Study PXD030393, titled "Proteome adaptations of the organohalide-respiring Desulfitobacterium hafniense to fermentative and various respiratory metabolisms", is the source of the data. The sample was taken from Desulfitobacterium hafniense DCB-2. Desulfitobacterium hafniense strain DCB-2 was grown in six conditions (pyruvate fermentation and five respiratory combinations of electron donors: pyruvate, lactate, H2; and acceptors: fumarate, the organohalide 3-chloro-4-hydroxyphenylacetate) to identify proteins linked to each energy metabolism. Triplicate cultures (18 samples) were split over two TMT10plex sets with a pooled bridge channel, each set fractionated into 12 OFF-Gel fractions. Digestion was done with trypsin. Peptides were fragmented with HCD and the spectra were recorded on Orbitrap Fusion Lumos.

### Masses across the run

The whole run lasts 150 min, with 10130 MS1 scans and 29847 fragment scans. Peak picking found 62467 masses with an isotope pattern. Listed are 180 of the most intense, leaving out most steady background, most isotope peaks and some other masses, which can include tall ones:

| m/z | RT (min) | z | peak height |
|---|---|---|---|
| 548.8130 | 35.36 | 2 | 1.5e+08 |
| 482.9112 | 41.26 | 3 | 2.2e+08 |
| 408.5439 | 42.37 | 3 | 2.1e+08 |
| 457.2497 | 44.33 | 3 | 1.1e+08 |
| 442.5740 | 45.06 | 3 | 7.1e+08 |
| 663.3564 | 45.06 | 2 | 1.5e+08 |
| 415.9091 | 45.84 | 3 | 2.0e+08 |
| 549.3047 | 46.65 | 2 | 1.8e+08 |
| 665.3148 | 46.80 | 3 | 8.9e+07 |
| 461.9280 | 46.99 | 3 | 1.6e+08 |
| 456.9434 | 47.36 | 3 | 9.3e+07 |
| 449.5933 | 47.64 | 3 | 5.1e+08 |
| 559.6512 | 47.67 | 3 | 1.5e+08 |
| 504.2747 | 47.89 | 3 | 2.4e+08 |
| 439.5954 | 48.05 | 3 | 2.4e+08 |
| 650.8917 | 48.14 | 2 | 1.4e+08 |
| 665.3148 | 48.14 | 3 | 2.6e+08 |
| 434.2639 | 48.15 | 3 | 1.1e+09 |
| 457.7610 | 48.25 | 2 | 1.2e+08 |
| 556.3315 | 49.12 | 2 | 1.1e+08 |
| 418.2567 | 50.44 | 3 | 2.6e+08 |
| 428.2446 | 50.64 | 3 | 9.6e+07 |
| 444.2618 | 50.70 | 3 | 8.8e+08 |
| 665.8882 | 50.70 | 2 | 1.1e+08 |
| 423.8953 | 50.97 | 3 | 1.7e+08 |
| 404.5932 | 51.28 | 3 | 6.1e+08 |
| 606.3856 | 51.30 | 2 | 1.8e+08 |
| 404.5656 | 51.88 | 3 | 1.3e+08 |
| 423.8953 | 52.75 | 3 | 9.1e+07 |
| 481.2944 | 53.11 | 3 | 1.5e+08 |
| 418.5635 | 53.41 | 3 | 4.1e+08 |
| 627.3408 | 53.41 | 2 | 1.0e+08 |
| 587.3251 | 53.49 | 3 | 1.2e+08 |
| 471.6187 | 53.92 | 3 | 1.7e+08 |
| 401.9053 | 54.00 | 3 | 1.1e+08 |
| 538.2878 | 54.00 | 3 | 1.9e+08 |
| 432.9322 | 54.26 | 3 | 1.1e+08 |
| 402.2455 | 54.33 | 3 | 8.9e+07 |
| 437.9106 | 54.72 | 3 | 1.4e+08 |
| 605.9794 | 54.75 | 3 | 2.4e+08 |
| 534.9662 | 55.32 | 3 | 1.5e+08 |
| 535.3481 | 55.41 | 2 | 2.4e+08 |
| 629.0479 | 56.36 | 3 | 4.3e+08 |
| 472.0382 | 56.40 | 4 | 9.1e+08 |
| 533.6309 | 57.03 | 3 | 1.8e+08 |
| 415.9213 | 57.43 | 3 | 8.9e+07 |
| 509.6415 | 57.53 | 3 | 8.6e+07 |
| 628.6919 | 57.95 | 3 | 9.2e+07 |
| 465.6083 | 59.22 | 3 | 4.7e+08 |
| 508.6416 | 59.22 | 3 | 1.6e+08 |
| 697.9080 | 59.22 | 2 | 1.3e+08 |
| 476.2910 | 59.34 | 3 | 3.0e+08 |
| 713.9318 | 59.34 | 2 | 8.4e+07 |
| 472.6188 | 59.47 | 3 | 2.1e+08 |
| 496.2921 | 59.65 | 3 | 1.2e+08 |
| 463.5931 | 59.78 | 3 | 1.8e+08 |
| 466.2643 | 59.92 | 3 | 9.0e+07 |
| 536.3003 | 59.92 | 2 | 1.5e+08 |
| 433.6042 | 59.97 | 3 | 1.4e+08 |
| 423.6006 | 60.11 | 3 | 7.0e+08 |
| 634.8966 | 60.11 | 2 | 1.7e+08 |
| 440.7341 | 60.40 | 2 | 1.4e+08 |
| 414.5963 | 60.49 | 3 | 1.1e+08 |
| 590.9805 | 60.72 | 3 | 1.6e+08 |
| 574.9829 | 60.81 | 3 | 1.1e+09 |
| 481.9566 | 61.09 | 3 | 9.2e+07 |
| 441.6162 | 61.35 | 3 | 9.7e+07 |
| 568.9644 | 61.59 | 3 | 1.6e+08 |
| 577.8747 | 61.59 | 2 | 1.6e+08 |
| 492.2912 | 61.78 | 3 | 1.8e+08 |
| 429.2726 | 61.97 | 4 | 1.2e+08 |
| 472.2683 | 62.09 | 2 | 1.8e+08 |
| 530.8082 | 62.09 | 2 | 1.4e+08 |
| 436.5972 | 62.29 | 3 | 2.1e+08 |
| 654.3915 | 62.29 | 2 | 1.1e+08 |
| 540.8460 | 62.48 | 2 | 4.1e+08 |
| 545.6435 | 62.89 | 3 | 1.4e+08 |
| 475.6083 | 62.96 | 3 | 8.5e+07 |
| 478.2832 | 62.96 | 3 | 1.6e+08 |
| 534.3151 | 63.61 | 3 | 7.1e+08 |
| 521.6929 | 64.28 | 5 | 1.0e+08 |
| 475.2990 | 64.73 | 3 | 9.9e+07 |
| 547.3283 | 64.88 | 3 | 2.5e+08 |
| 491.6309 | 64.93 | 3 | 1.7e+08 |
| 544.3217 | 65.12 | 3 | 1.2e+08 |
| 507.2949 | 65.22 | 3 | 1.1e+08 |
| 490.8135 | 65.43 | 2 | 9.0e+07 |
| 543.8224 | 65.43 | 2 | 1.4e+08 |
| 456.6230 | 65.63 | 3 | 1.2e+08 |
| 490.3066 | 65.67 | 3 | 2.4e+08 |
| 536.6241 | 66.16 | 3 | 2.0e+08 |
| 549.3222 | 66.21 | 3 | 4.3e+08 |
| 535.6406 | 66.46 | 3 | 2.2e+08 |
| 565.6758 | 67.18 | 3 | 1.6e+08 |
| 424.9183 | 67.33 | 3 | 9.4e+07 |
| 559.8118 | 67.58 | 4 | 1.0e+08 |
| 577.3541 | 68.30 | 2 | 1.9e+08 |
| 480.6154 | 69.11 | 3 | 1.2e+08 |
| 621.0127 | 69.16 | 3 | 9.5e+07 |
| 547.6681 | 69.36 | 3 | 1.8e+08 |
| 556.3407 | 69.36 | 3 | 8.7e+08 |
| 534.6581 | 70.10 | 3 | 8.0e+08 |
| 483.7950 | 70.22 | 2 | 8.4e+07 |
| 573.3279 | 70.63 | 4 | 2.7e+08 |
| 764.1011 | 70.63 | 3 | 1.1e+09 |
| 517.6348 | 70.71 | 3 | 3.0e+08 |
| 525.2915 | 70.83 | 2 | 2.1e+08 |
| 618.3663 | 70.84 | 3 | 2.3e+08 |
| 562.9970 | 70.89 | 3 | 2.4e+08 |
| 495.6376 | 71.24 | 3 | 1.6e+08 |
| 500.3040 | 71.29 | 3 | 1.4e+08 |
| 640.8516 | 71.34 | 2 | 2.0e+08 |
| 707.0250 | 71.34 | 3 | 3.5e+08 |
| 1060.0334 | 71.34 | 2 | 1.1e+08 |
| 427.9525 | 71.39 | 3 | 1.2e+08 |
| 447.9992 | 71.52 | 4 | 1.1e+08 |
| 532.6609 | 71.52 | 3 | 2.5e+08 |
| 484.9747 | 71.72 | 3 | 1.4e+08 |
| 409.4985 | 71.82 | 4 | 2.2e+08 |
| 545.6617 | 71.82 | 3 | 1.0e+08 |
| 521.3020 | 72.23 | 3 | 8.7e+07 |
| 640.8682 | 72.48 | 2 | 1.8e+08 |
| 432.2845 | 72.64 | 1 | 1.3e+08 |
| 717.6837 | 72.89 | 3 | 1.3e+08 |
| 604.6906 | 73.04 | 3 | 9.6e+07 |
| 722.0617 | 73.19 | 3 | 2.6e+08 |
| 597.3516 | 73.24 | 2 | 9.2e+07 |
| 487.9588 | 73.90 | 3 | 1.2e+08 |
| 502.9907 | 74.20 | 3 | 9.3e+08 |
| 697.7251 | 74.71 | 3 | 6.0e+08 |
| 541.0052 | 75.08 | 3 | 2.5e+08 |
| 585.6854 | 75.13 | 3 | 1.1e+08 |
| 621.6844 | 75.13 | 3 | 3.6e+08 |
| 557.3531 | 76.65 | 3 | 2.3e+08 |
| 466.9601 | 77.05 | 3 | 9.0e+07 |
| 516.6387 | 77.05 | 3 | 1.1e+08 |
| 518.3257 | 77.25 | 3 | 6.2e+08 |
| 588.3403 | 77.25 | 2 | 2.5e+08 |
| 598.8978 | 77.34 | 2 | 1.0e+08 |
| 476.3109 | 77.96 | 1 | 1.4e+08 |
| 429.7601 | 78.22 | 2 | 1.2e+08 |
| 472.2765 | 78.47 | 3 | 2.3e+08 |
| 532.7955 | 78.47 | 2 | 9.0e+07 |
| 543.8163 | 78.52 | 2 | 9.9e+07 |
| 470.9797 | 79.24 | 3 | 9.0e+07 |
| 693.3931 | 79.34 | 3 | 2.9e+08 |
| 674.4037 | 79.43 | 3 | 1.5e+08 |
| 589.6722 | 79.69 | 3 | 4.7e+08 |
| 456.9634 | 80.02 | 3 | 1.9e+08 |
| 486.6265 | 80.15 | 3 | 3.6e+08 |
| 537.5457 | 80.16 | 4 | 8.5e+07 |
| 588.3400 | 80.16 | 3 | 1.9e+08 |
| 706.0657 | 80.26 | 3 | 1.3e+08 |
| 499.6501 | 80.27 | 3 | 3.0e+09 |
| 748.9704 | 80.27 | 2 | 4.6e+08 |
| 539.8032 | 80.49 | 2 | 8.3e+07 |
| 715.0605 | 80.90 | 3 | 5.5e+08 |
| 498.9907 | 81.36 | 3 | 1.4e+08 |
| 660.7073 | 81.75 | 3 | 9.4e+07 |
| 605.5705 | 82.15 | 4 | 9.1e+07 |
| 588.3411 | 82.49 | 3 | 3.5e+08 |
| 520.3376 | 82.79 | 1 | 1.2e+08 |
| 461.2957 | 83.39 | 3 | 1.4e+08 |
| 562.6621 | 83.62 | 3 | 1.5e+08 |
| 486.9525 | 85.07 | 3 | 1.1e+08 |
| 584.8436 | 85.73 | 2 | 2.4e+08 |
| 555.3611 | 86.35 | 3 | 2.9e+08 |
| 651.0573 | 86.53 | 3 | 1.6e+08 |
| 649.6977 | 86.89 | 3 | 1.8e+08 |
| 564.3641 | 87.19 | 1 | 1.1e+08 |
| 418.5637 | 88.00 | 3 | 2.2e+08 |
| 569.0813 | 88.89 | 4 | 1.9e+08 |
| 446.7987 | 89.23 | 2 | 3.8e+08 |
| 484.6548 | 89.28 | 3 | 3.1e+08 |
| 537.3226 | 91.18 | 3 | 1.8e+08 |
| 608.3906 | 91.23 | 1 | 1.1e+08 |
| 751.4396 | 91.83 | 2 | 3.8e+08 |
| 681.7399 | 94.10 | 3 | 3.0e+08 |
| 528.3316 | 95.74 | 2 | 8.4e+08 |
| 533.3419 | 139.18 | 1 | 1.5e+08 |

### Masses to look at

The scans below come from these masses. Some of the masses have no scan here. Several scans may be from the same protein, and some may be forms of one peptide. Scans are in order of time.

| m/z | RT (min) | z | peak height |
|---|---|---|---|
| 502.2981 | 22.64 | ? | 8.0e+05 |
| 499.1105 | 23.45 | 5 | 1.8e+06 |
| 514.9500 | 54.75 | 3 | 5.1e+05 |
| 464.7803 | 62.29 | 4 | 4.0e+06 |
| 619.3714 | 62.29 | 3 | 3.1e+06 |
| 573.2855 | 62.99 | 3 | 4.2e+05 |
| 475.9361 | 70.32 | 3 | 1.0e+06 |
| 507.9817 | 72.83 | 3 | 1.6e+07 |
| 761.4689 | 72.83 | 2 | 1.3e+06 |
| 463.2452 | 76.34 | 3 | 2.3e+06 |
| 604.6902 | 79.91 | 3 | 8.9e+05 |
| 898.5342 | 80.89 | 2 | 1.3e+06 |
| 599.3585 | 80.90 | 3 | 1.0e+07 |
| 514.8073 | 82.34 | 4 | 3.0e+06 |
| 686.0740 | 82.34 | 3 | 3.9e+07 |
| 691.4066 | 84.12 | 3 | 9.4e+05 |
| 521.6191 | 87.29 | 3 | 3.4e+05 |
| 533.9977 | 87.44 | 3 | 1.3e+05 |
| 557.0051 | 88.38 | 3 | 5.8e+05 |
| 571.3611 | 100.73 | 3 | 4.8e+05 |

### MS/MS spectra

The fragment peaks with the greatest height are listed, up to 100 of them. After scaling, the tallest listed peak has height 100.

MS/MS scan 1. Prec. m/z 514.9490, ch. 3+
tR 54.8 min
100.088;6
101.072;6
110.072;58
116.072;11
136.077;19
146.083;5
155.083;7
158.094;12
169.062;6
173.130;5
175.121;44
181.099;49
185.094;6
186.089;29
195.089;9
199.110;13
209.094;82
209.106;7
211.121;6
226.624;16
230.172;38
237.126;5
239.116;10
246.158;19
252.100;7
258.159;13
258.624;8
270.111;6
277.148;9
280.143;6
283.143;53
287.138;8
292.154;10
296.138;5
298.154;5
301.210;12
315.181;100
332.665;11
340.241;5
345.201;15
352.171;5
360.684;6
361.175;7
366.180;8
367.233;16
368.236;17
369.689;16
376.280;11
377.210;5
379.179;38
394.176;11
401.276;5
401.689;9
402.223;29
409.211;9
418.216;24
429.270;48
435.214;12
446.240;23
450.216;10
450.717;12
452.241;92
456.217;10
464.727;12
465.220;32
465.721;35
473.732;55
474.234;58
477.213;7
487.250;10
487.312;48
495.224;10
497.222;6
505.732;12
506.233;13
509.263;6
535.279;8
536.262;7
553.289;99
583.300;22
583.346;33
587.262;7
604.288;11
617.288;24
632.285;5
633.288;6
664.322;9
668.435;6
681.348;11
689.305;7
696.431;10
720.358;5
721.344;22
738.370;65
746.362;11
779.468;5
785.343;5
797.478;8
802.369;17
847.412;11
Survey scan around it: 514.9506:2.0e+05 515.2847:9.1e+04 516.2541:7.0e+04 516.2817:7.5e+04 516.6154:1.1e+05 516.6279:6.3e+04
Ions assigned: 175.121 (y(1) +R), 246.158 (y(2) +A), 446.240 (y(4) +AE), 583.300 (y(5) +H), 292.154 (y(5)(2+)), 746.362 (y(6) +Y), 847.412 (y(7) +T), 509.263 (y(9)(2+) +GI), 301.210 (b(1) +[TMT6plex]-A), 429.270 (b(2) +Q), 583.346 (b(4) +PG), 696.431 (b(5) +I), 797.478 (b(6) +T), 158.094 (y(1)-NH3), 779.468 (b(6)-H2O), 401.276 (a(2)), 668.435 (a(5)), 283.143 (int(QPG)), 101.072 (imm Q), 110.072 (imm H), 136.077 (imm Y), 230.172 (intact tag)
Interpretation: [TMT6plex]-AQPGITYHAEAR (99%)

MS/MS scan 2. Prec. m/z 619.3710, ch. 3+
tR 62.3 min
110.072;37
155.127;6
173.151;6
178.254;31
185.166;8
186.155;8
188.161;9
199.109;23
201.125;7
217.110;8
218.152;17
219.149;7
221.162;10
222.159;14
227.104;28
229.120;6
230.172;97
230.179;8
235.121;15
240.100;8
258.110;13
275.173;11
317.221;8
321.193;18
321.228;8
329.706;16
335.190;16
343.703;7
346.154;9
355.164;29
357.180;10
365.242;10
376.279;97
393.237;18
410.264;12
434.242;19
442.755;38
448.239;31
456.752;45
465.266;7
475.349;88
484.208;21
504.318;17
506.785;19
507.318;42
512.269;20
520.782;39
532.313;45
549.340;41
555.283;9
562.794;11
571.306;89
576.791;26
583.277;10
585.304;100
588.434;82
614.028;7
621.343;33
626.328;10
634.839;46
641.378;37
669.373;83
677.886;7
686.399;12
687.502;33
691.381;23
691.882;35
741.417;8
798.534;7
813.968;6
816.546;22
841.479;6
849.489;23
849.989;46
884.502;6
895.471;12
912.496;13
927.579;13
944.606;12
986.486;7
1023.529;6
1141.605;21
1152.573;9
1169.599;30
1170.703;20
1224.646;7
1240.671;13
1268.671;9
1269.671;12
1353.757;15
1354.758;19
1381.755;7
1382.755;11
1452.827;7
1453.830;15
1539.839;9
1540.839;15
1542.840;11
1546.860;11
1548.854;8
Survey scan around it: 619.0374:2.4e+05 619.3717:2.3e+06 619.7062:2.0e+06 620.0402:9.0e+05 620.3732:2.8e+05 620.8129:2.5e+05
Ions assigned: 376.279 (y(1) +K[TMT6plex]), 475.349 (y(2) +V), 588.434 (y(3) +L), 687.502 (y(4) +V), 816.546 (y(5) +E), 944.606 (y(6) +Q), 1170.703 (y(8) +PE), 393.237 (b(1) +[TMT6plex]-Y), 549.340 (b(2) +R), 275.173 (b(2)(2+)), 686.399 (b(3) +H), 343.703 (b(3)(2+)), 912.496 (b(5) +PE), 456.752 (b(5)(2+)), 520.782 (b(6)(2+) +Q), 1169.599 (b(7) +E), 585.304 (b(7)(2+)), 1268.671 (b(8) +V), 634.839 (b(8)(2+)), 1381.755 (b(9) +L), 691.381 (b(9)(2+)), 798.534 (y(5)-H2O), 927.579 (y(6)-NH3), 532.313 (b(2)-NH3), 669.373 (b(3)-NH3), 335.190 (b(3)-NH3(2+)), 895.471 (b(5)-NH3), 448.239 (b(5)-NH3(2+)), 1023.529 (b(6)-NH3), 512.269 (b(6)-NH3(2+)), 1152.573 (b(7)-NH3), 576.791 (b(7)-NH3(2+)), 626.328 (b(8)-NH3(2+)), 365.242 (a(1)), 884.502 (a(5)), 1141.605 (a(7)), 1240.671 (a(8)), 1353.757 (a(9)), 199.109 (int(PE-CO)), 201.125 (int(EV-CO)), 227.104 (int(PE)), 229.120 (int(EV)), 235.121 (int(HP)), 240.100 (int(EQ-H2O)), 258.110 (int(EQ)), 355.164 (int(PEQ)), 357.180 (int(QEV)), 484.208 (int(PEQE)), 583.277 (int(PEQEV)), 110.072 (imm H), 230.172 (intact tag), 691.882 (b(9)(2+) M+1), 1269.671 (b(8) M+1), 1354.758 (a(9) M+1), 1382.755 (b(9) M+1)
Interpretation: [TMT6plex]-YRHPEQEVLVK[TMT6plex] (99%)

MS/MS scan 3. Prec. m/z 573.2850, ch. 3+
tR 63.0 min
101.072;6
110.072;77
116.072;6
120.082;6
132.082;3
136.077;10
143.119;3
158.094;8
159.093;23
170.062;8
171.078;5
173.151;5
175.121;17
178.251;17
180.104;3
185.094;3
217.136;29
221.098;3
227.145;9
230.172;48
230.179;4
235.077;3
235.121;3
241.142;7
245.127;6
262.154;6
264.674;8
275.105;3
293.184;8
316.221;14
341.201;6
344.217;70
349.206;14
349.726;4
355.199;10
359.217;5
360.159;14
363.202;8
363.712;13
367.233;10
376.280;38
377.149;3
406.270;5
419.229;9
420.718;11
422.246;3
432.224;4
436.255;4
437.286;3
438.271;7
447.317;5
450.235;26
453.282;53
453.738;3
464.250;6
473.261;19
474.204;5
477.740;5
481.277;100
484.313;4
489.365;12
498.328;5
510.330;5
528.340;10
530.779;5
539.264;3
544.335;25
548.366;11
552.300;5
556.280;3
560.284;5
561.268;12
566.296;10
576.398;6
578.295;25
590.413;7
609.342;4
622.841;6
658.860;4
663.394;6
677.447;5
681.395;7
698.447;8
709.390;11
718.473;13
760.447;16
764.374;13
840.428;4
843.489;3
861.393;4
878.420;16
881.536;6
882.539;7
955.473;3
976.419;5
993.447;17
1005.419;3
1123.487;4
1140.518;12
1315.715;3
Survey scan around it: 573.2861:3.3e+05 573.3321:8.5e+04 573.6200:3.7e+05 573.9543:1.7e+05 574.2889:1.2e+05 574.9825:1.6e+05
Ions assigned: 175.121 (y(1) +R), 262.154 (y(2) +S), 363.202 (y(3) +T), 450.235 (y(4) +S), 578.295 (y(5) +Q), 764.374 (y(6) +W), 878.420 (y(7) +N), 993.447 (y(8) +D), 1140.518 (y(9) +F), 344.217 (b(1) +[TMT6plex]-N), 481.277 (b(2) +H), 241.142 (b(2)(2+)), 840.428 (b(5) +PFD), 420.718 (b(5)(2+)), 477.740 (b(6)(2+) +N), 158.094 (y(1)-NH3), 245.127 (y(2)-NH3), 432.224 (y(4)-H2O), 560.284 (y(5)-H2O), 561.268 (y(5)-NH3), 861.393 (y(7)-NH3), 976.419 (y(8)-NH3), 1123.487 (y(9)-NH3), 464.250 (b(2)-NH3), 316.221 (a(1)), 453.282 (a(2)), 235.121 (int(HP)), 360.159 (int(PFD)), 377.149 (int(FDN)), 474.204 (int(PFDN)), 101.072 (imm Q), 110.072 (imm H), 120.082 (imm F), 159.093 (imm W), 230.172 (intact tag)
Interpretation: [TMT6plex]-NHPFDNWQSTSR (99%)

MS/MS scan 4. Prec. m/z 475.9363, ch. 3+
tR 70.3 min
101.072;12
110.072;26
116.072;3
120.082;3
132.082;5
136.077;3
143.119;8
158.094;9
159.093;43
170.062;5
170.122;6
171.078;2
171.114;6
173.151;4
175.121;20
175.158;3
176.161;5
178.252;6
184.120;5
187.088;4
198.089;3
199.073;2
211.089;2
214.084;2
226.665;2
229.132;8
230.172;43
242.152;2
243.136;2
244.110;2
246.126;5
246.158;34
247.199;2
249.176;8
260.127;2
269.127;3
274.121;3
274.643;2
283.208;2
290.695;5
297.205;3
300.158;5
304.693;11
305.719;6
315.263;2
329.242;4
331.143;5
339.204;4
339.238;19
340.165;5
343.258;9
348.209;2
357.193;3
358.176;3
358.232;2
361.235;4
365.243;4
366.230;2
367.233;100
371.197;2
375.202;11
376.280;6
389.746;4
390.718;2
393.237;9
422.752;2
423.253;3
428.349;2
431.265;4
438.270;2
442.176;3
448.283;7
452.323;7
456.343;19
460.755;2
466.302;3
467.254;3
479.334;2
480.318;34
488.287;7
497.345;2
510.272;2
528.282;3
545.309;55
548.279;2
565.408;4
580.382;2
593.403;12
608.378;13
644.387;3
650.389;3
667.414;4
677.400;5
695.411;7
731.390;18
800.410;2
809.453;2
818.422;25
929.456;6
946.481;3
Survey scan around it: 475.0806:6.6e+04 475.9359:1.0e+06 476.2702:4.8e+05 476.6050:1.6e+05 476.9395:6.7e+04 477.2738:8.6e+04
Ions assigned: 175.121 (y(1) +R), 246.158 (y(2) +A), 375.202 (y(3) +E), 488.287 (y(4) +L), 545.309 (y(5) +G), 731.390 (y(6) +W), 818.422 (y(7) +S), 946.481 (y(8) +Q), 367.233 (b(1) +[TMT6plex]-H), 184.120 (b(1)(2+)), 480.318 (b(2) +I), 608.378 (b(3) +Q), 304.693 (b(3)(2+)), 695.411 (b(4) +S), 348.209 (b(4)(2+)), 158.094 (y(1)-NH3), 229.132 (y(2)-NH3), 357.193 (y(3)-H2O), 358.176 (y(3)-NH3), 528.282 (y(5)-NH3), 800.410 (y(7)-H2O), 929.456 (y(8)-NH3), 677.400 (b(4)-H2O), 339.204 (b(4)-H2O(2+)), 460.755 (b(6)-H2O(2+)), 339.238 (a(1)), 452.323 (a(2)), 580.382 (a(3)), 667.414 (a(4)), 143.119 (int(GL-CO)), 171.114 (int(GL)), 242.152 (int(IQ)), 243.136 (int(LE)), 244.110 (int(WG)), 246.126 (int(SW-CO)), 274.121 (int(SW)), 300.158 (int(GLE)), 331.143 (int(SWG)), 371.197 (int(GLEA)), 101.072 (imm Q), 110.072 (imm H), 159.093 (imm W), 230.172 (intact tag)
Interpretation: [TMT6plex]-HIQSWGLEAR (99%)

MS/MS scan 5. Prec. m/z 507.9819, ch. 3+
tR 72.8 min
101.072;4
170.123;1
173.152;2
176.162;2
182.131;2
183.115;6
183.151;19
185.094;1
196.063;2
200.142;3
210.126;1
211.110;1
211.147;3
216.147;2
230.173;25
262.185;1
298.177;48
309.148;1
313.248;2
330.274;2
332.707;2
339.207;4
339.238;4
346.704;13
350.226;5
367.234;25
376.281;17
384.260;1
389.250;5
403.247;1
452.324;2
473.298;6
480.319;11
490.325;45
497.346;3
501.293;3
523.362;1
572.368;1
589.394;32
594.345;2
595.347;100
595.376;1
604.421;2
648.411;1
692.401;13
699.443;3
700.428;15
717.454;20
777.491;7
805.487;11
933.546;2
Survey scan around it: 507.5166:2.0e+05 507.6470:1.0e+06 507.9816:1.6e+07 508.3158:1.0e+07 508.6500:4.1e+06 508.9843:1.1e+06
Ions assigned: 376.281 (y(1) +K[TMT6plex]), 490.325 (y(2) +N), 589.394 (y(3) +V), 717.454 (y(4) +Q), 367.234 (b(1) +[TMT6plex]-H), 480.319 (b(2) +L), 595.347 (b(3) +D), 298.177 (b(3)(2+)), 692.401 (b(4) +P), 346.704 (b(4)(2+)), 805.487 (b(5) +I), 403.247 (b(5)(2+)), 933.546 (b(6) +Q), 473.298 (y(2)-NH3), 572.368 (y(3)-NH3), 699.443 (y(4)-H2O), 700.428 (y(4)-NH3), 339.238 (a(1)), 452.324 (a(2)), 777.491 (a(5)), 183.151 (int(PI-CO)), 211.147 (int(PI)), 339.207 (int(PIQ)), 101.072 (imm Q), 230.173 (intact tag)
Interpretation: [TMT6plex]-HLDPIQVNK[TMT6plex] (99%)

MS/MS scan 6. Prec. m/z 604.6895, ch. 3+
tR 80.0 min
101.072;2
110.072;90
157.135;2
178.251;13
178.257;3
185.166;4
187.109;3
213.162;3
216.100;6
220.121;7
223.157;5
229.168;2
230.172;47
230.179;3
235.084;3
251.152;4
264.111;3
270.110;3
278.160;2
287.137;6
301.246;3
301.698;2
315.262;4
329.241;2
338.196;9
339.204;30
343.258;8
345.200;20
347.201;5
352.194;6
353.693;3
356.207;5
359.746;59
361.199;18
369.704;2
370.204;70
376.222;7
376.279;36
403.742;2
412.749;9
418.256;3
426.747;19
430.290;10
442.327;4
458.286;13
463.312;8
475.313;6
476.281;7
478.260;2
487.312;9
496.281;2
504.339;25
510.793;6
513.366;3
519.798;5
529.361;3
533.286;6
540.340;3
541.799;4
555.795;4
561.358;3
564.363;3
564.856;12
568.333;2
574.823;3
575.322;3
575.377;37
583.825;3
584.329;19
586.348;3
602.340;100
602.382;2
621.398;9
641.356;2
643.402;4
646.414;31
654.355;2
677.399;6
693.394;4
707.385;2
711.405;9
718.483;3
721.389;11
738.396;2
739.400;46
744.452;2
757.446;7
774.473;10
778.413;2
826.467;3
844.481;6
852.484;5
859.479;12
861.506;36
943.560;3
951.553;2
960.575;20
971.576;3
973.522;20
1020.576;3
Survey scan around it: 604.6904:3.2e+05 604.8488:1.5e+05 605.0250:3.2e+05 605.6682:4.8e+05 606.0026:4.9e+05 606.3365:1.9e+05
Ions assigned: 376.279 (y(1) +K[TMT6plex]), 504.339 (y(2) +Q), 575.377 (y(3) +A), 646.414 (y(4) +A), 774.473 (y(5) +Q), 861.506 (y(6) +S), 960.575 (y(7) +V), 345.200 (b(1) +[TMT6plex]-D), 458.286 (b(2) +I), 586.348 (b(3) +Q), 739.400 (b(4) +H[Oxidation]), 370.204 (b(4)(2+)), 852.484 (b(5) +I), 426.747 (b(5)(2+)), 951.553 (b(6) +V), 476.281 (b(6)(2+)), 519.798 (b(7)(2+) +S), 583.825 (b(8)(2+) +Q), 487.312 (y(2)-NH3), 757.446 (y(5)-NH3), 844.481 (y(6)-NH3), 568.333 (b(3)-H2O), 721.389 (b(4)-H2O), 361.199 (b(4)-H2O(2+)), 1020.576 (b(7)-H2O), 510.793 (b(7)-H2O(2+)), 574.823 (b(8)-H2O(2+)), 430.290 (a(2)), 711.405 (a(4)), 185.166 (int(IV-CO)), 187.109 (int(VS)), 213.162 (int(IV)), 216.100 (int(SQ)), 287.137 (int(SQA)), 101.072 (imm Q), 110.072 (imm H), 230.172 (intact tag), 575.322 (b(8)-H2O(2+) M+1)
Interpretation: [TMT6plex]-DIQH[Oxidation]IVSQAAQK[TMT6plex] (45%)

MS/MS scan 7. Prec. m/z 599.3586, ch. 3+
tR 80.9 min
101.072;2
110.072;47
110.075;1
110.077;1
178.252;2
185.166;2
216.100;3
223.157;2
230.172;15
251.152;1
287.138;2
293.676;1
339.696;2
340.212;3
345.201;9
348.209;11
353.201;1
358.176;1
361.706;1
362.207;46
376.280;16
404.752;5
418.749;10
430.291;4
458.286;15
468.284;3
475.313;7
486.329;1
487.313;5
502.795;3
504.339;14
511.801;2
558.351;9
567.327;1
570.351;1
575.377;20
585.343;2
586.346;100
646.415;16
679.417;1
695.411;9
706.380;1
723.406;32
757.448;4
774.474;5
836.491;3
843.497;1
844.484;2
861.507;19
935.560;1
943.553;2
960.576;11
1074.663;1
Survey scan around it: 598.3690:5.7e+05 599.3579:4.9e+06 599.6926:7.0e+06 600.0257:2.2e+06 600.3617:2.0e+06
Ions assigned: 376.280 (y(1) +K[TMT6plex]), 504.339 (y(2) +Q), 575.377 (y(3) +A), 646.415 (y(4) +A), 774.474 (y(5) +Q), 861.507 (y(6) +S), 960.576 (y(7) +V), 345.201 (b(1) +[TMT6plex]-D), 458.286 (b(2) +I), 586.346 (b(3) +Q), 723.406 (b(4) +H), 362.207 (b(4)(2+)), 836.491 (b(5) +I), 418.749 (b(5)(2+)), 935.560 (b(6) +V), 468.284 (b(6)(2+)), 511.801 (b(7)(2+) +S), 486.329 (y(2)-H2O), 487.313 (y(2)-NH3), 757.448 (y(5)-NH3), 843.497 (y(6)-H2O), 844.484 (y(6)-NH3), 943.553 (y(7)-NH3), 706.380 (b(4)-NH3), 353.201 (b(4)-H2O(2+)), 502.795 (b(7)-H2O(2+)), 430.291 (a(2)), 558.351 (a(3)), 695.411 (a(4)), 216.100 (int(SQ)), 223.157 (int(HI-CO)), 251.152 (int(HI)), 287.138 (int(SQA)), 358.176 (int(SQAA)), 101.072 (imm Q), 110.072 (imm H), 230.172 (intact tag)
Interpretation: [TMT6plex]-DIQHIVSQAAQK[TMT6plex] (99%)

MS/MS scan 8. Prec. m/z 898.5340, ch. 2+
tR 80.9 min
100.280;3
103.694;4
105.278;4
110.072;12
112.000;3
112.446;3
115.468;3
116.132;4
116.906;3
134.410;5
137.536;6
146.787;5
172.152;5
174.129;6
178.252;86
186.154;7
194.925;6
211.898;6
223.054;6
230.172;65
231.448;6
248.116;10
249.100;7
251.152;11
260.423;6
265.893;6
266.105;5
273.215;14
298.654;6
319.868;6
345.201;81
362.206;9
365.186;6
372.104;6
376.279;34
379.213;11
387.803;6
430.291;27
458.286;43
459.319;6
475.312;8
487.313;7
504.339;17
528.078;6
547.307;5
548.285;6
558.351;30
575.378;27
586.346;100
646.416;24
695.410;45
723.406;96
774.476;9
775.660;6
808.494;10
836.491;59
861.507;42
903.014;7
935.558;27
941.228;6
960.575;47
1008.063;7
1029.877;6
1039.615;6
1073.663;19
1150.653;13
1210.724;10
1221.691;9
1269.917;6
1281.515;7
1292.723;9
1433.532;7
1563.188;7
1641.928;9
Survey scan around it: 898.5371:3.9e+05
The same neutral mass as scan 7, at another charge and at about the same time. Recurring here: that scan's b(6), y(1), y(2), y(3), y(4), y(5), y(6) and y(7).
Ions assigned: 376.279 (y(1) +K[TMT6plex]), 504.339 (y(2) +Q), 575.378 (y(3) +A), 646.416 (y(4) +A), 774.476 (y(5) +Q), 861.507 (y(6) +S), 960.575 (y(7) +V), 1073.663 (y(8) +I), 1210.724 (y(9) +H), 345.201 (b(1) +[TMT6plex]-D), 458.286 (b(2) +I), 586.346 (b(3) +Q), 723.406 (b(4) +H), 836.491 (b(5) +I), 935.558 (b(6) +V), 1150.653 (b(8) +SQ), 1221.691 (b(9) +A), 1292.723 (b(10) +A), 487.313 (y(2)-NH3), 430.291 (a(2)), 558.351 (a(3)), 695.410 (a(4)), 808.494 (a(5)), 251.152 (int(HI)), 379.213 (int(IQH)), 110.072 (imm H), 230.172 (intact tag)
Interpretation: [TMT6plex]-DIQHIVSQAAQK[TMT6plex] (99%)

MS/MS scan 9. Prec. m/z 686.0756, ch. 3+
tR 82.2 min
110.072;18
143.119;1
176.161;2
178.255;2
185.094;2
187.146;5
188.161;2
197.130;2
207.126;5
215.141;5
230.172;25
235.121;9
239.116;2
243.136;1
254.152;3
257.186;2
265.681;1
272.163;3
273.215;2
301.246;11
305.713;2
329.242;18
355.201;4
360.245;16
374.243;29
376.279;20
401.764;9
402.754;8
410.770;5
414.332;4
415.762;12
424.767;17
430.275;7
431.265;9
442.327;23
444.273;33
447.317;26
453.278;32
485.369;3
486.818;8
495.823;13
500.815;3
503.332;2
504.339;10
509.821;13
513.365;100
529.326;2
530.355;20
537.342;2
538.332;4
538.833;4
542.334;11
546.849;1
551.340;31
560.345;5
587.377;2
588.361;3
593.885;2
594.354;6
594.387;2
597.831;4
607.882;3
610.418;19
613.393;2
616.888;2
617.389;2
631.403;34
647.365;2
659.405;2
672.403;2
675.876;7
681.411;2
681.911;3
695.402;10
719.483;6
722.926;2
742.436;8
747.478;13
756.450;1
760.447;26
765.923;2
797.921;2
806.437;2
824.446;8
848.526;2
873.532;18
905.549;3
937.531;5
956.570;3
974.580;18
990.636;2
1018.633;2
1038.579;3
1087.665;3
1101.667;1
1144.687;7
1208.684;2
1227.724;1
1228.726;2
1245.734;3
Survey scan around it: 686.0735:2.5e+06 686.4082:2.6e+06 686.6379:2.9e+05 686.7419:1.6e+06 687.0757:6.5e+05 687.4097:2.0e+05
Ions assigned: 376.279 (y(1) +K[TMT6plex]), 447.317 (y(2) +A), 594.354 (y(3) +M[Oxidation]), 695.402 (y(4) +T), 824.446 (y(5) +E), 937.531 (y(6) +L), 1038.579 (y(7) +T), 1208.684 (y(9) +GL), 329.242 (b(1) +[TMT6plex]-V), 442.327 (b(2) +I), 513.365 (b(3) +A), 610.418 (b(4) +P), 747.478 (b(5) +H), 374.243 (b(5)(2+)), 848.526 (b(6) +T), 424.767 (b(6)(2+)), 905.549 (b(7) +G), 453.278 (b(7)(2+)), 1018.633 (b(8) +L), 509.821 (b(8)(2+)), 560.345 (b(9)(2+) +T), 616.888 (b(10)(2+) +L), 681.411 (b(11)(2+) +E), 530.355 (y(3)-CH4SO), 631.403 (y(4)-CH4SO), 760.447 (y(5)-CH4SO), 806.437 (y(5)-H2O), 873.532 (y(6)-CH4SO), 974.580 (y(7)-CH4SO), 1087.665 (y(8)-CH4SO), 1144.687 (y(9)-CH4SO), 1245.734 (y(10)-CH4SO), 415.762 (b(6)-H2O(2+)), 444.273 (b(7)-H2O(2+)), 500.815 (b(8)-H2O(2+)), 1101.667 (b(9)-H2O), 551.340 (b(9)-H2O(2+)), 607.882 (b(10)-H2O(2+)), 672.403 (b(11)-H2O(2+)), 722.926 (b(12)-H2O(2+)), 301.246 (a(1)), 414.332 (a(2)), 485.369 (a(3)), 719.483 (a(5)), 990.636 (a(8)), 187.146 (int(LT-CO)), 197.130 (int(LT-H2O)), 207.126 (int(PH-CO)), 215.141 (int(LT)), 235.121 (int(PH)), 239.116 (int(HT)), 243.136 (int(LE)), 254.152 (int(TGL-H2O)), 272.163 (int(TGL)), 110.072 (imm H), 230.172 (intact tag), 617.389 (b(10)(2+) M+1), 681.911 (b(11)(2+) M+1)
Interpretation: [TMT6plex]-VIAPHTGLTLETM[Oxidation]AK[TMT6plex] (99%)

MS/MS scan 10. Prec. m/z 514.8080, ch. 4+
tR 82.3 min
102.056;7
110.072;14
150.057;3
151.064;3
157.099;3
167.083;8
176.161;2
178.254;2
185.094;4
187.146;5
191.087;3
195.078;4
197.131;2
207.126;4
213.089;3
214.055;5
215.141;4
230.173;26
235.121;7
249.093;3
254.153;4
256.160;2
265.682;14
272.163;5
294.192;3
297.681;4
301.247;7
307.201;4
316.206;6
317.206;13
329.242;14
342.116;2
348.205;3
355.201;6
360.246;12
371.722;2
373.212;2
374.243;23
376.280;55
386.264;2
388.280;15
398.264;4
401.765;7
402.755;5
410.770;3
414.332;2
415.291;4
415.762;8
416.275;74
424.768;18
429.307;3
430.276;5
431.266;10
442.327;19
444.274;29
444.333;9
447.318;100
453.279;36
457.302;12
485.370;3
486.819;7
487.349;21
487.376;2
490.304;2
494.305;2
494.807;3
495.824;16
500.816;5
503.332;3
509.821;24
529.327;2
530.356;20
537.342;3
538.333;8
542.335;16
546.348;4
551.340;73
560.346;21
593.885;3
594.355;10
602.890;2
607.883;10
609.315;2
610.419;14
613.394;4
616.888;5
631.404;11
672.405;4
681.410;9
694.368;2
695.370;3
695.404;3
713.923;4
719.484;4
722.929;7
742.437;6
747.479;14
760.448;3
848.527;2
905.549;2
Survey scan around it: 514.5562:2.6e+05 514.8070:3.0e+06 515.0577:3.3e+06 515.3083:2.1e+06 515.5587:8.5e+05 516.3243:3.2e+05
The same neutral mass as scan 9, at another charge and at about the same time. The peaks in common include that scan's b(8)(2+), b(9)(2+), b(10)(2+), b(11)(2+), y(1), y(2), y(3) and y(4).
Ions assigned: 376.280 (y(1) +K[TMT6plex]), 447.318 (y(2) +A), 594.355 (y(3) +M[Oxidation]), 297.681 (y(3)(2+)), 695.404 (y(4) +T), 348.205 (y(4)(2+)), 329.242 (b(1) +[TMT6plex]-V), 442.327 (b(2) +I), 610.419 (b(4) +AP), 747.479 (b(5) +H), 374.243 (b(5)(2+)), 848.527 (b(6) +T), 424.768 (b(6)(2+)), 905.549 (b(7) +G), 453.279 (b(7)(2+)), 509.821 (b(8)(2+) +L), 560.346 (b(9)(2+) +T), 616.888 (b(10)(2+) +L), 681.410 (b(11)(2+) +E), 429.307 (y(2)-H2O), 530.356 (y(3)-CH4SO), 265.682 (y(3)-CH4SO(2+)), 631.404 (y(4)-CH4SO), 316.206 (y(4)-CH4SO(2+)), 760.448 (y(5)-CH4SO), 415.762 (b(6)-H2O(2+)), 444.274 (b(7)-H2O(2+)), 500.816 (b(8)-H2O(2+)), 551.340 (b(9)-H2O(2+)), 607.883 (b(10)-H2O(2+)), 672.405 (b(11)-H2O(2+)), 722.929 (b(12)-H2O(2+)), 301.247 (a(1)), 414.332 (a(2)), 485.370 (a(3)), 719.484 (a(5)), 187.146 (int(LT-CO)), 197.131 (int(LT-H2O)), 207.126 (int(PH-CO)), 215.141 (int(LT)), 235.121 (int(PH)), 249.093 (int(TM[Oxidation])), 254.153 (int(TGL-H2O)), 272.163 (int(TGL)), 373.212 (int(TGLT)), 102.056 (imm E), 110.072 (imm H), 230.173 (intact tag)
Interpretation: [TMT6plex]-VIAPHTGLTLETM[Oxidation]AK[TMT6plex] (99%)

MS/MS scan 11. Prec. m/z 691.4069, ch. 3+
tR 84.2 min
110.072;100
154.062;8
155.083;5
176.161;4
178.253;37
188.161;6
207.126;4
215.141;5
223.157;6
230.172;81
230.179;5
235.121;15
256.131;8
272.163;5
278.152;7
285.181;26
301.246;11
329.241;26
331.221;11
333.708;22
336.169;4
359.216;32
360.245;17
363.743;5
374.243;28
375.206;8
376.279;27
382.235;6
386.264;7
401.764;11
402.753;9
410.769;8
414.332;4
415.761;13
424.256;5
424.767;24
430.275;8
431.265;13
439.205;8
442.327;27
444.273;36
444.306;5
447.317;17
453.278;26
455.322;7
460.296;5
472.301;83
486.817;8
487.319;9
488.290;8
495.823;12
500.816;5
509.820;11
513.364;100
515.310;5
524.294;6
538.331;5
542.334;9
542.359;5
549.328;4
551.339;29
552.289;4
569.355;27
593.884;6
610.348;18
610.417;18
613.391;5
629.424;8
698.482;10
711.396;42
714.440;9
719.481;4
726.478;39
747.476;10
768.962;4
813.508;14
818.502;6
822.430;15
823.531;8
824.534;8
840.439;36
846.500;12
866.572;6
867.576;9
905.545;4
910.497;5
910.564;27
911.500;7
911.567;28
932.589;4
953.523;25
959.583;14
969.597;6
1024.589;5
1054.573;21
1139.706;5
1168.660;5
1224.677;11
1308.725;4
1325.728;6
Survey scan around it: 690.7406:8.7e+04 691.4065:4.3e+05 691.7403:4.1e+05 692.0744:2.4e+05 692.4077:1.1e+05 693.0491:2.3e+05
Relative to scan 9, this peptide measures about 15.99 Da heavier. Recurring here: that scan's b(5), b(5)(2+), b(6)(2+), b(7), b(7)(2+), b(8)(2+), y(1) and y(2). Shifted by that mass: that scan's y(3) to 610.348, y(4) to 711.396, y(5) to 840.439, y(6) to 953.523, y(7) to 1054.573.
Ions assigned: 376.279 (y(1) +K[TMT6plex]), 447.317 (y(2) +A), 610.348 (y(3) +M[Dioxidation]), 711.396 (y(4) +T), 840.439 (y(5) +E), 953.523 (y(6) +L), 1054.573 (y(7) +T), 1224.677 (y(9) +GL), 1325.728 (y(10) +T), 329.241 (b(1) +[TMT6plex]-V), 442.327 (b(2) +I), 513.364 (b(3) +A), 610.417 (b(4) +P), 747.476 (b(5) +H), 374.243 (b(5)(2+)), 424.767 (b(6)(2+) +T), 905.545 (b(7) +G), 453.278 (b(7)(2+)), 509.820 (b(8)(2+) +L), 822.430 (y(5)-H2O), 415.761 (b(6)-H2O(2+)), 444.273 (b(7)-H2O(2+)), 500.816 (b(8)-H2O(2+)), 551.339 (b(9)-H2O(2+)), 301.246 (a(1)), 414.332 (a(2)), 719.481 (a(5)), 207.126 (int(PH-CO)), 215.141 (int(LT)), 235.121 (int(PH)), 272.163 (int(TGL)), 336.169 (int(PHT)), 110.072 (imm H), 230.172 (intact tag)
Interpretation: [TMT6plex]-VIAPHTGLTLETM[Dioxidation]AK[TMT6plex] (90%)

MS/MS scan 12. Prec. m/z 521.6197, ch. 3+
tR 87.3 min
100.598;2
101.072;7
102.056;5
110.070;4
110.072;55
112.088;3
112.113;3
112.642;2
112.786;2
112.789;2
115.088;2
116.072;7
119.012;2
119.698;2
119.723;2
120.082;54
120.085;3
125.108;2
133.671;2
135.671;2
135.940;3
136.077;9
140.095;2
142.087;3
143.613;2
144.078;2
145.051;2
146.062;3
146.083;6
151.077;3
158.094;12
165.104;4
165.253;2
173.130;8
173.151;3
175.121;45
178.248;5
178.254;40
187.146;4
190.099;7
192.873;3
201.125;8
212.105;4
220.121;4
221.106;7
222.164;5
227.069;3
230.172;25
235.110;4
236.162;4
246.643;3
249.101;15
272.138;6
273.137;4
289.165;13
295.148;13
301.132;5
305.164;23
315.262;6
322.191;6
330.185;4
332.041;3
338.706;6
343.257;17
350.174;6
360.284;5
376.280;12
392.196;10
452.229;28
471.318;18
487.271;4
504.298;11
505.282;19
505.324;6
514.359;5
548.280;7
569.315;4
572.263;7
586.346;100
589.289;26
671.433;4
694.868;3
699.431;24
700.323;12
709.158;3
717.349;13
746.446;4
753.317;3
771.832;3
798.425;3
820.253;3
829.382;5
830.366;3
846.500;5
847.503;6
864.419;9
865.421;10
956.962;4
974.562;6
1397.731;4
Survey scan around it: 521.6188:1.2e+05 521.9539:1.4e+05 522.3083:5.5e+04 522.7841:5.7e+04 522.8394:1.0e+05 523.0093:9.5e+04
Ions assigned: 175.121 (y(1) +R), 289.165 (y(2) +N), 452.229 (y(3) +Y), 589.289 (y(4) +H), 295.148 (y(4)(2+)), 717.349 (y(5) +Q), 864.419 (y(6) +F), 343.257 (b(1) +[TMT6plex]-L), 471.318 (b(2) +Q), 586.346 (b(3) +D), 699.431 (b(4) +I), 846.500 (b(5) +F), 974.562 (b(6) +Q), 694.868 (b(9)(2+) +HYN), 158.094 (y(1)-NH3), 272.138 (y(2)-NH3), 572.263 (y(4)-NH3), 700.323 (y(5)-NH3), 569.315 (b(3)-NH3), 315.262 (a(1)), 671.433 (a(4)), 273.137 (int(HY-CO)), 301.132 (int(HY)), 101.072 (imm Q), 110.072 (imm H), 112.088 (imm R-NH3), 120.082 (imm F), 136.077 (imm Y), 230.172 (intact tag), 865.421 (y(6) M+1)
Interpretation: [TMT6plex]-LQDIFQHYNR (99%)

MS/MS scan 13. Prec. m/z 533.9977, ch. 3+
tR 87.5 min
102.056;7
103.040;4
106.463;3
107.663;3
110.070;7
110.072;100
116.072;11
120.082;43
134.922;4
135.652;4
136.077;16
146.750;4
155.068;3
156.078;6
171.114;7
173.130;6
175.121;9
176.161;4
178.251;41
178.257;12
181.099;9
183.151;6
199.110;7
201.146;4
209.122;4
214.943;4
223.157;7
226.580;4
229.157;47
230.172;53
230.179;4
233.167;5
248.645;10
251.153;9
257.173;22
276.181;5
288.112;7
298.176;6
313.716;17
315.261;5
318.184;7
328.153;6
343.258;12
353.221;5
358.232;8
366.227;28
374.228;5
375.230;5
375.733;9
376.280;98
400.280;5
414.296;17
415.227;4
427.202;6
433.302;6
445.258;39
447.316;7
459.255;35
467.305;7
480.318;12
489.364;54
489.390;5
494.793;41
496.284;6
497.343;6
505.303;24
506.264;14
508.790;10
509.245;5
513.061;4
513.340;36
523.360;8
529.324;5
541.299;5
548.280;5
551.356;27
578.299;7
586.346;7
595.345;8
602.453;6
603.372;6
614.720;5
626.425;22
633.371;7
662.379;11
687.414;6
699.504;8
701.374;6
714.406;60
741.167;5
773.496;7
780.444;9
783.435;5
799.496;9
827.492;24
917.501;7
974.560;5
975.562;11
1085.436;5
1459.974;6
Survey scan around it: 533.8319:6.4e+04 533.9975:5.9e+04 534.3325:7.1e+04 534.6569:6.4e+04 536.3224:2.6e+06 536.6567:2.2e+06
Ions assigned: 376.280 (y(1) +K[TMT6plex]), 513.340 (y(2) +H), 257.173 (y(2)(2+)), 626.425 (y(3) +L), 313.716 (y(3)(2+)), 773.496 (y(4) +F), 343.258 (b(1) +[TMT6plex]-I), 400.280 (b(2) +G), 529.324 (b(3) +E), 586.346 (b(4) +G), 714.406 (b(5) +Q), 827.492 (b(6) +L), 974.560 (b(7) +F), 315.261 (a(1)), 799.496 (a(6)), 102.056 (imm E), 110.072 (imm H), 120.082 (imm F), 230.172 (intact tag)
Interpretation: [TMT6plex]-IGEGQLFLHK[TMT6plex] (99%)

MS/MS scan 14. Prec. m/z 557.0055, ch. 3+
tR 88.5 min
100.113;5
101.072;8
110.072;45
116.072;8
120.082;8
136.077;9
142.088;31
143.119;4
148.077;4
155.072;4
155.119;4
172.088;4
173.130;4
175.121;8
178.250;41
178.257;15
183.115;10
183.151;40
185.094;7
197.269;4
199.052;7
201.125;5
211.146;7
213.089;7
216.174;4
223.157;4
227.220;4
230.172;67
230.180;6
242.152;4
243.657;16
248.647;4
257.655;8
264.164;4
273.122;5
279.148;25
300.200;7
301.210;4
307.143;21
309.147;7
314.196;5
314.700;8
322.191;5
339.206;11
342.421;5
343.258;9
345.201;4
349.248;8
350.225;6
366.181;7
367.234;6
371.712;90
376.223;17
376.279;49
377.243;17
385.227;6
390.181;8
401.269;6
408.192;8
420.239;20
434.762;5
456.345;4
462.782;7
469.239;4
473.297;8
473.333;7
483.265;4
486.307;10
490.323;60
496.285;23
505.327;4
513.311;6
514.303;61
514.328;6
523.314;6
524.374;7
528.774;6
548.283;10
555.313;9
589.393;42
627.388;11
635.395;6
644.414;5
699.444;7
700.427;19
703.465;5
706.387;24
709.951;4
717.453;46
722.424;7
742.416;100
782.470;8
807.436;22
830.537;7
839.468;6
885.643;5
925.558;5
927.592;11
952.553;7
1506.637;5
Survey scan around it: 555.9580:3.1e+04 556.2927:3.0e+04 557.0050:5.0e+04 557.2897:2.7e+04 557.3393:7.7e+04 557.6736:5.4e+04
Relative to scan 5, the neutral mass is about 147.07 Da heavier. Recurring here: that scan's y(1), y(2), y(3) and y(4). Moved by the same mass, divided by the ion's charge: that scan's b(1) to 514.303 (b(2) here), b(2) to 627.388 (b(3) here), b(3) to 742.416 (b(4) here), b(3)(2+) to 371.712 (b(4)(2+) here), b(4) to 839.468 (b(5) here).
Ions assigned: 376.279 (y(1) +K[TMT6plex]), 490.323 (y(2) +N), 589.393 (y(3) +V), 717.453 (y(4) +Q), 830.537 (y(5) +I), 927.592 (y(6) +P), 377.243 (b(1) +[TMT6plex]-F), 514.303 (b(2) +H), 257.655 (b(2)(2+)), 627.388 (b(3) +L), 314.196 (b(3)(2+)), 742.416 (b(4) +D), 371.712 (b(4)(2+)), 839.468 (b(5) +P), 420.239 (b(5)(2+)), 952.553 (b(6) +I), 473.297 (y(2)-NH3), 699.444 (y(4)-H2O), 700.427 (y(4)-NH3), 248.647 (b(2)-H2O(2+)), 349.248 (a(1)), 486.307 (a(2)), 183.151 (int(PI-CO)), 185.094 (int(DP-CO)), 211.146 (int(PI)), 213.089 (int(DP)), 242.152 (int(IQ)), 339.206 (int(PIQ)), 366.181 (int(HLD)), 101.072 (imm Q), 110.072 (imm H), 120.082 (imm F), 230.172 (intact tag)
Interpretation: [TMT6plex]-FHLDPIQVNK[TMT6plex] (99%)

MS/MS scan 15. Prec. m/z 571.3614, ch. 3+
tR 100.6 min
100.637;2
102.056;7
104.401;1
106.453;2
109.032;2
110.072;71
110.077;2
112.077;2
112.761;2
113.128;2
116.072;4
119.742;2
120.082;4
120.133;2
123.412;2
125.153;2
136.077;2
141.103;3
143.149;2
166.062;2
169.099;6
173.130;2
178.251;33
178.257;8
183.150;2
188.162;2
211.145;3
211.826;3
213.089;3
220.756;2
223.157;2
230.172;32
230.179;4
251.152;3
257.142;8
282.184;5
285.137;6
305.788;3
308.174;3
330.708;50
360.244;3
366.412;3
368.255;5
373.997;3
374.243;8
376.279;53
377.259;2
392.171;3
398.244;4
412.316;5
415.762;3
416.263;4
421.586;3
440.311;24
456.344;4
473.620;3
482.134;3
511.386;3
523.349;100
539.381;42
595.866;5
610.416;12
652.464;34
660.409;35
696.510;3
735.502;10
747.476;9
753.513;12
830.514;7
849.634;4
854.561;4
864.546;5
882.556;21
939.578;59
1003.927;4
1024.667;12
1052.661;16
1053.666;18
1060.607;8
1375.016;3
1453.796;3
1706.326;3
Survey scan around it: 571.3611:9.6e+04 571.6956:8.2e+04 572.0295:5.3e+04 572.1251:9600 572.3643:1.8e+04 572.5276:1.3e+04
Ions assigned: 376.279 (y(1) +K[TMT6plex]), 523.349 (y(2) +F), 660.409 (y(3) +H), 330.708 (y(3)(2+)), 830.514 (y(5) +GL), 415.762 (y(5)(2+)), 1060.607 (y(7) +TE), 440.311 (b(2) +[TMT6plex]-PI), 539.381 (b(3) +V), 652.464 (b(4) +L), 753.513 (b(5) +T), 882.556 (b(6) +E), 939.578 (b(7) +G), 1052.661 (b(8) +L), 735.502 (b(5)-H2O), 864.546 (b(6)-H2O), 412.316 (a(2)), 511.386 (a(3)), 854.561 (a(6)), 1024.667 (a(8)), 223.157 (int(LH-CO)), 251.152 (int(LH)), 257.142 (int(HF-CO)), 285.137 (int(HF)), 308.174 (int(GLH)), 102.056 (imm E), 110.072 (imm H), 120.082 (imm F), 230.172 (intact tag), 1053.666 (b(8) M+1)
Interpretation: [TMT6plex]-PIVLTEGLHFK[TMT6plex] (99%)

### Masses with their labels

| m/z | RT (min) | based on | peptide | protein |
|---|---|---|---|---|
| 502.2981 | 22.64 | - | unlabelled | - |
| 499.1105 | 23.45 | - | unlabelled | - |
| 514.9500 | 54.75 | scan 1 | [TMT6plex]-AQPGITYHAEAR | 60 kDa chaperonin (B8FVZ4) |
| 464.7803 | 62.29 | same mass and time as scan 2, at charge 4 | [TMT6plex]-YRHPEQEVLVK[TMT6plex] | endopeptidase La (B8G0I8) |
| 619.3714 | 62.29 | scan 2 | [TMT6plex]-YRHPEQEVLVK[TMT6plex] | endopeptidase La (B8G0I8) |
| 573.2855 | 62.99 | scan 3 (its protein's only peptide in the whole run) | [TMT6plex]-NHPFDNWQSTSR | Lipoprotein (B8FYF2) (rests on one peptide) |
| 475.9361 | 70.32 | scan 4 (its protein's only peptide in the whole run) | [TMT6plex]-HIQSWGLEAR | Stage 0 sporulation protein A homolog (B8FUU2) (rests on one peptide) |
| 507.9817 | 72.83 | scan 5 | [TMT6plex]-HLDPIQVNK[TMT6plex] | Band 7 protein (B8FWZ2) |
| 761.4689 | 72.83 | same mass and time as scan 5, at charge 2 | [TMT6plex]-HLDPIQVNK[TMT6plex] | Band 7 protein (B8FWZ2) |
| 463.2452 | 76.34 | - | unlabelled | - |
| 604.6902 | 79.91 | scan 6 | [TMT6plex]-DIQH[Oxidation]IVSQAAQK[TMT6plex] (only a guess) | endopeptidase La (B8G0I8), if the peptide is right |
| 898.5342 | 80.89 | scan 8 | [TMT6plex]-DIQHIVSQAAQK[TMT6plex] | endopeptidase La (B8G0I8) |
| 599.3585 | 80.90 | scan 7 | [TMT6plex]-DIQHIVSQAAQK[TMT6plex] | endopeptidase La (B8G0I8) |
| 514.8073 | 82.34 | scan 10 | [TMT6plex]-VIAPHTGLTLETM[Oxidation]AK[TMT6plex] | 60 kDa chaperonin (B8FVZ4) |
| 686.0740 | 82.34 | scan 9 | [TMT6plex]-VIAPHTGLTLETM[Oxidation]AK[TMT6plex] | 60 kDa chaperonin (B8FVZ4) |
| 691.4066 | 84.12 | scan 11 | [TMT6plex]-VIAPHTGLTLETM[Dioxidation]AK[TMT6plex] | 60 kDa chaperonin (B8FVZ4) |
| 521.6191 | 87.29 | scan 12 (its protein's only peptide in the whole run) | [TMT6plex]-LQDIFQHYNR | Transcriptional regulator, CdaR (B8G0W7) (rests on one peptide) |
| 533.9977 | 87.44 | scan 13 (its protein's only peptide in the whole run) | [TMT6plex]-IGEGQLFLHK[TMT6plex] | histidine kinase (B8FPB1) (rests on one peptide) |
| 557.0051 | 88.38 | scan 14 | [TMT6plex]-FHLDPIQVNK[TMT6plex] | Band 7 protein (B8FWZ2) |
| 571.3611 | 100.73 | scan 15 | [TMT6plex]-PIVLTEGLHFK[TMT6plex] | Band 7 protein (B8FWZ2) |

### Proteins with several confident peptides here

- Scans 1, 9, 10 and 11: 2 peptides of 60 kDa chaperonin (Dhaf_0716, B8FVZ4). These scans cover residues 6-17 and 302-316 of its 541 residues.
- Scans 2, 7 and 8: 2 peptides of endopeptidase La (Dhaf_4930, B8G0I8). These scans cover residues 399-410 and 446-456 of its 652 residues. Scan 6 may belong here too.
- Scans 5, 14 and 15: 3 peptides of Band 7 protein (Dhaf_0815, B8FWZ2). These scans cover residues 56-66 and 105-114 of its 278 residues.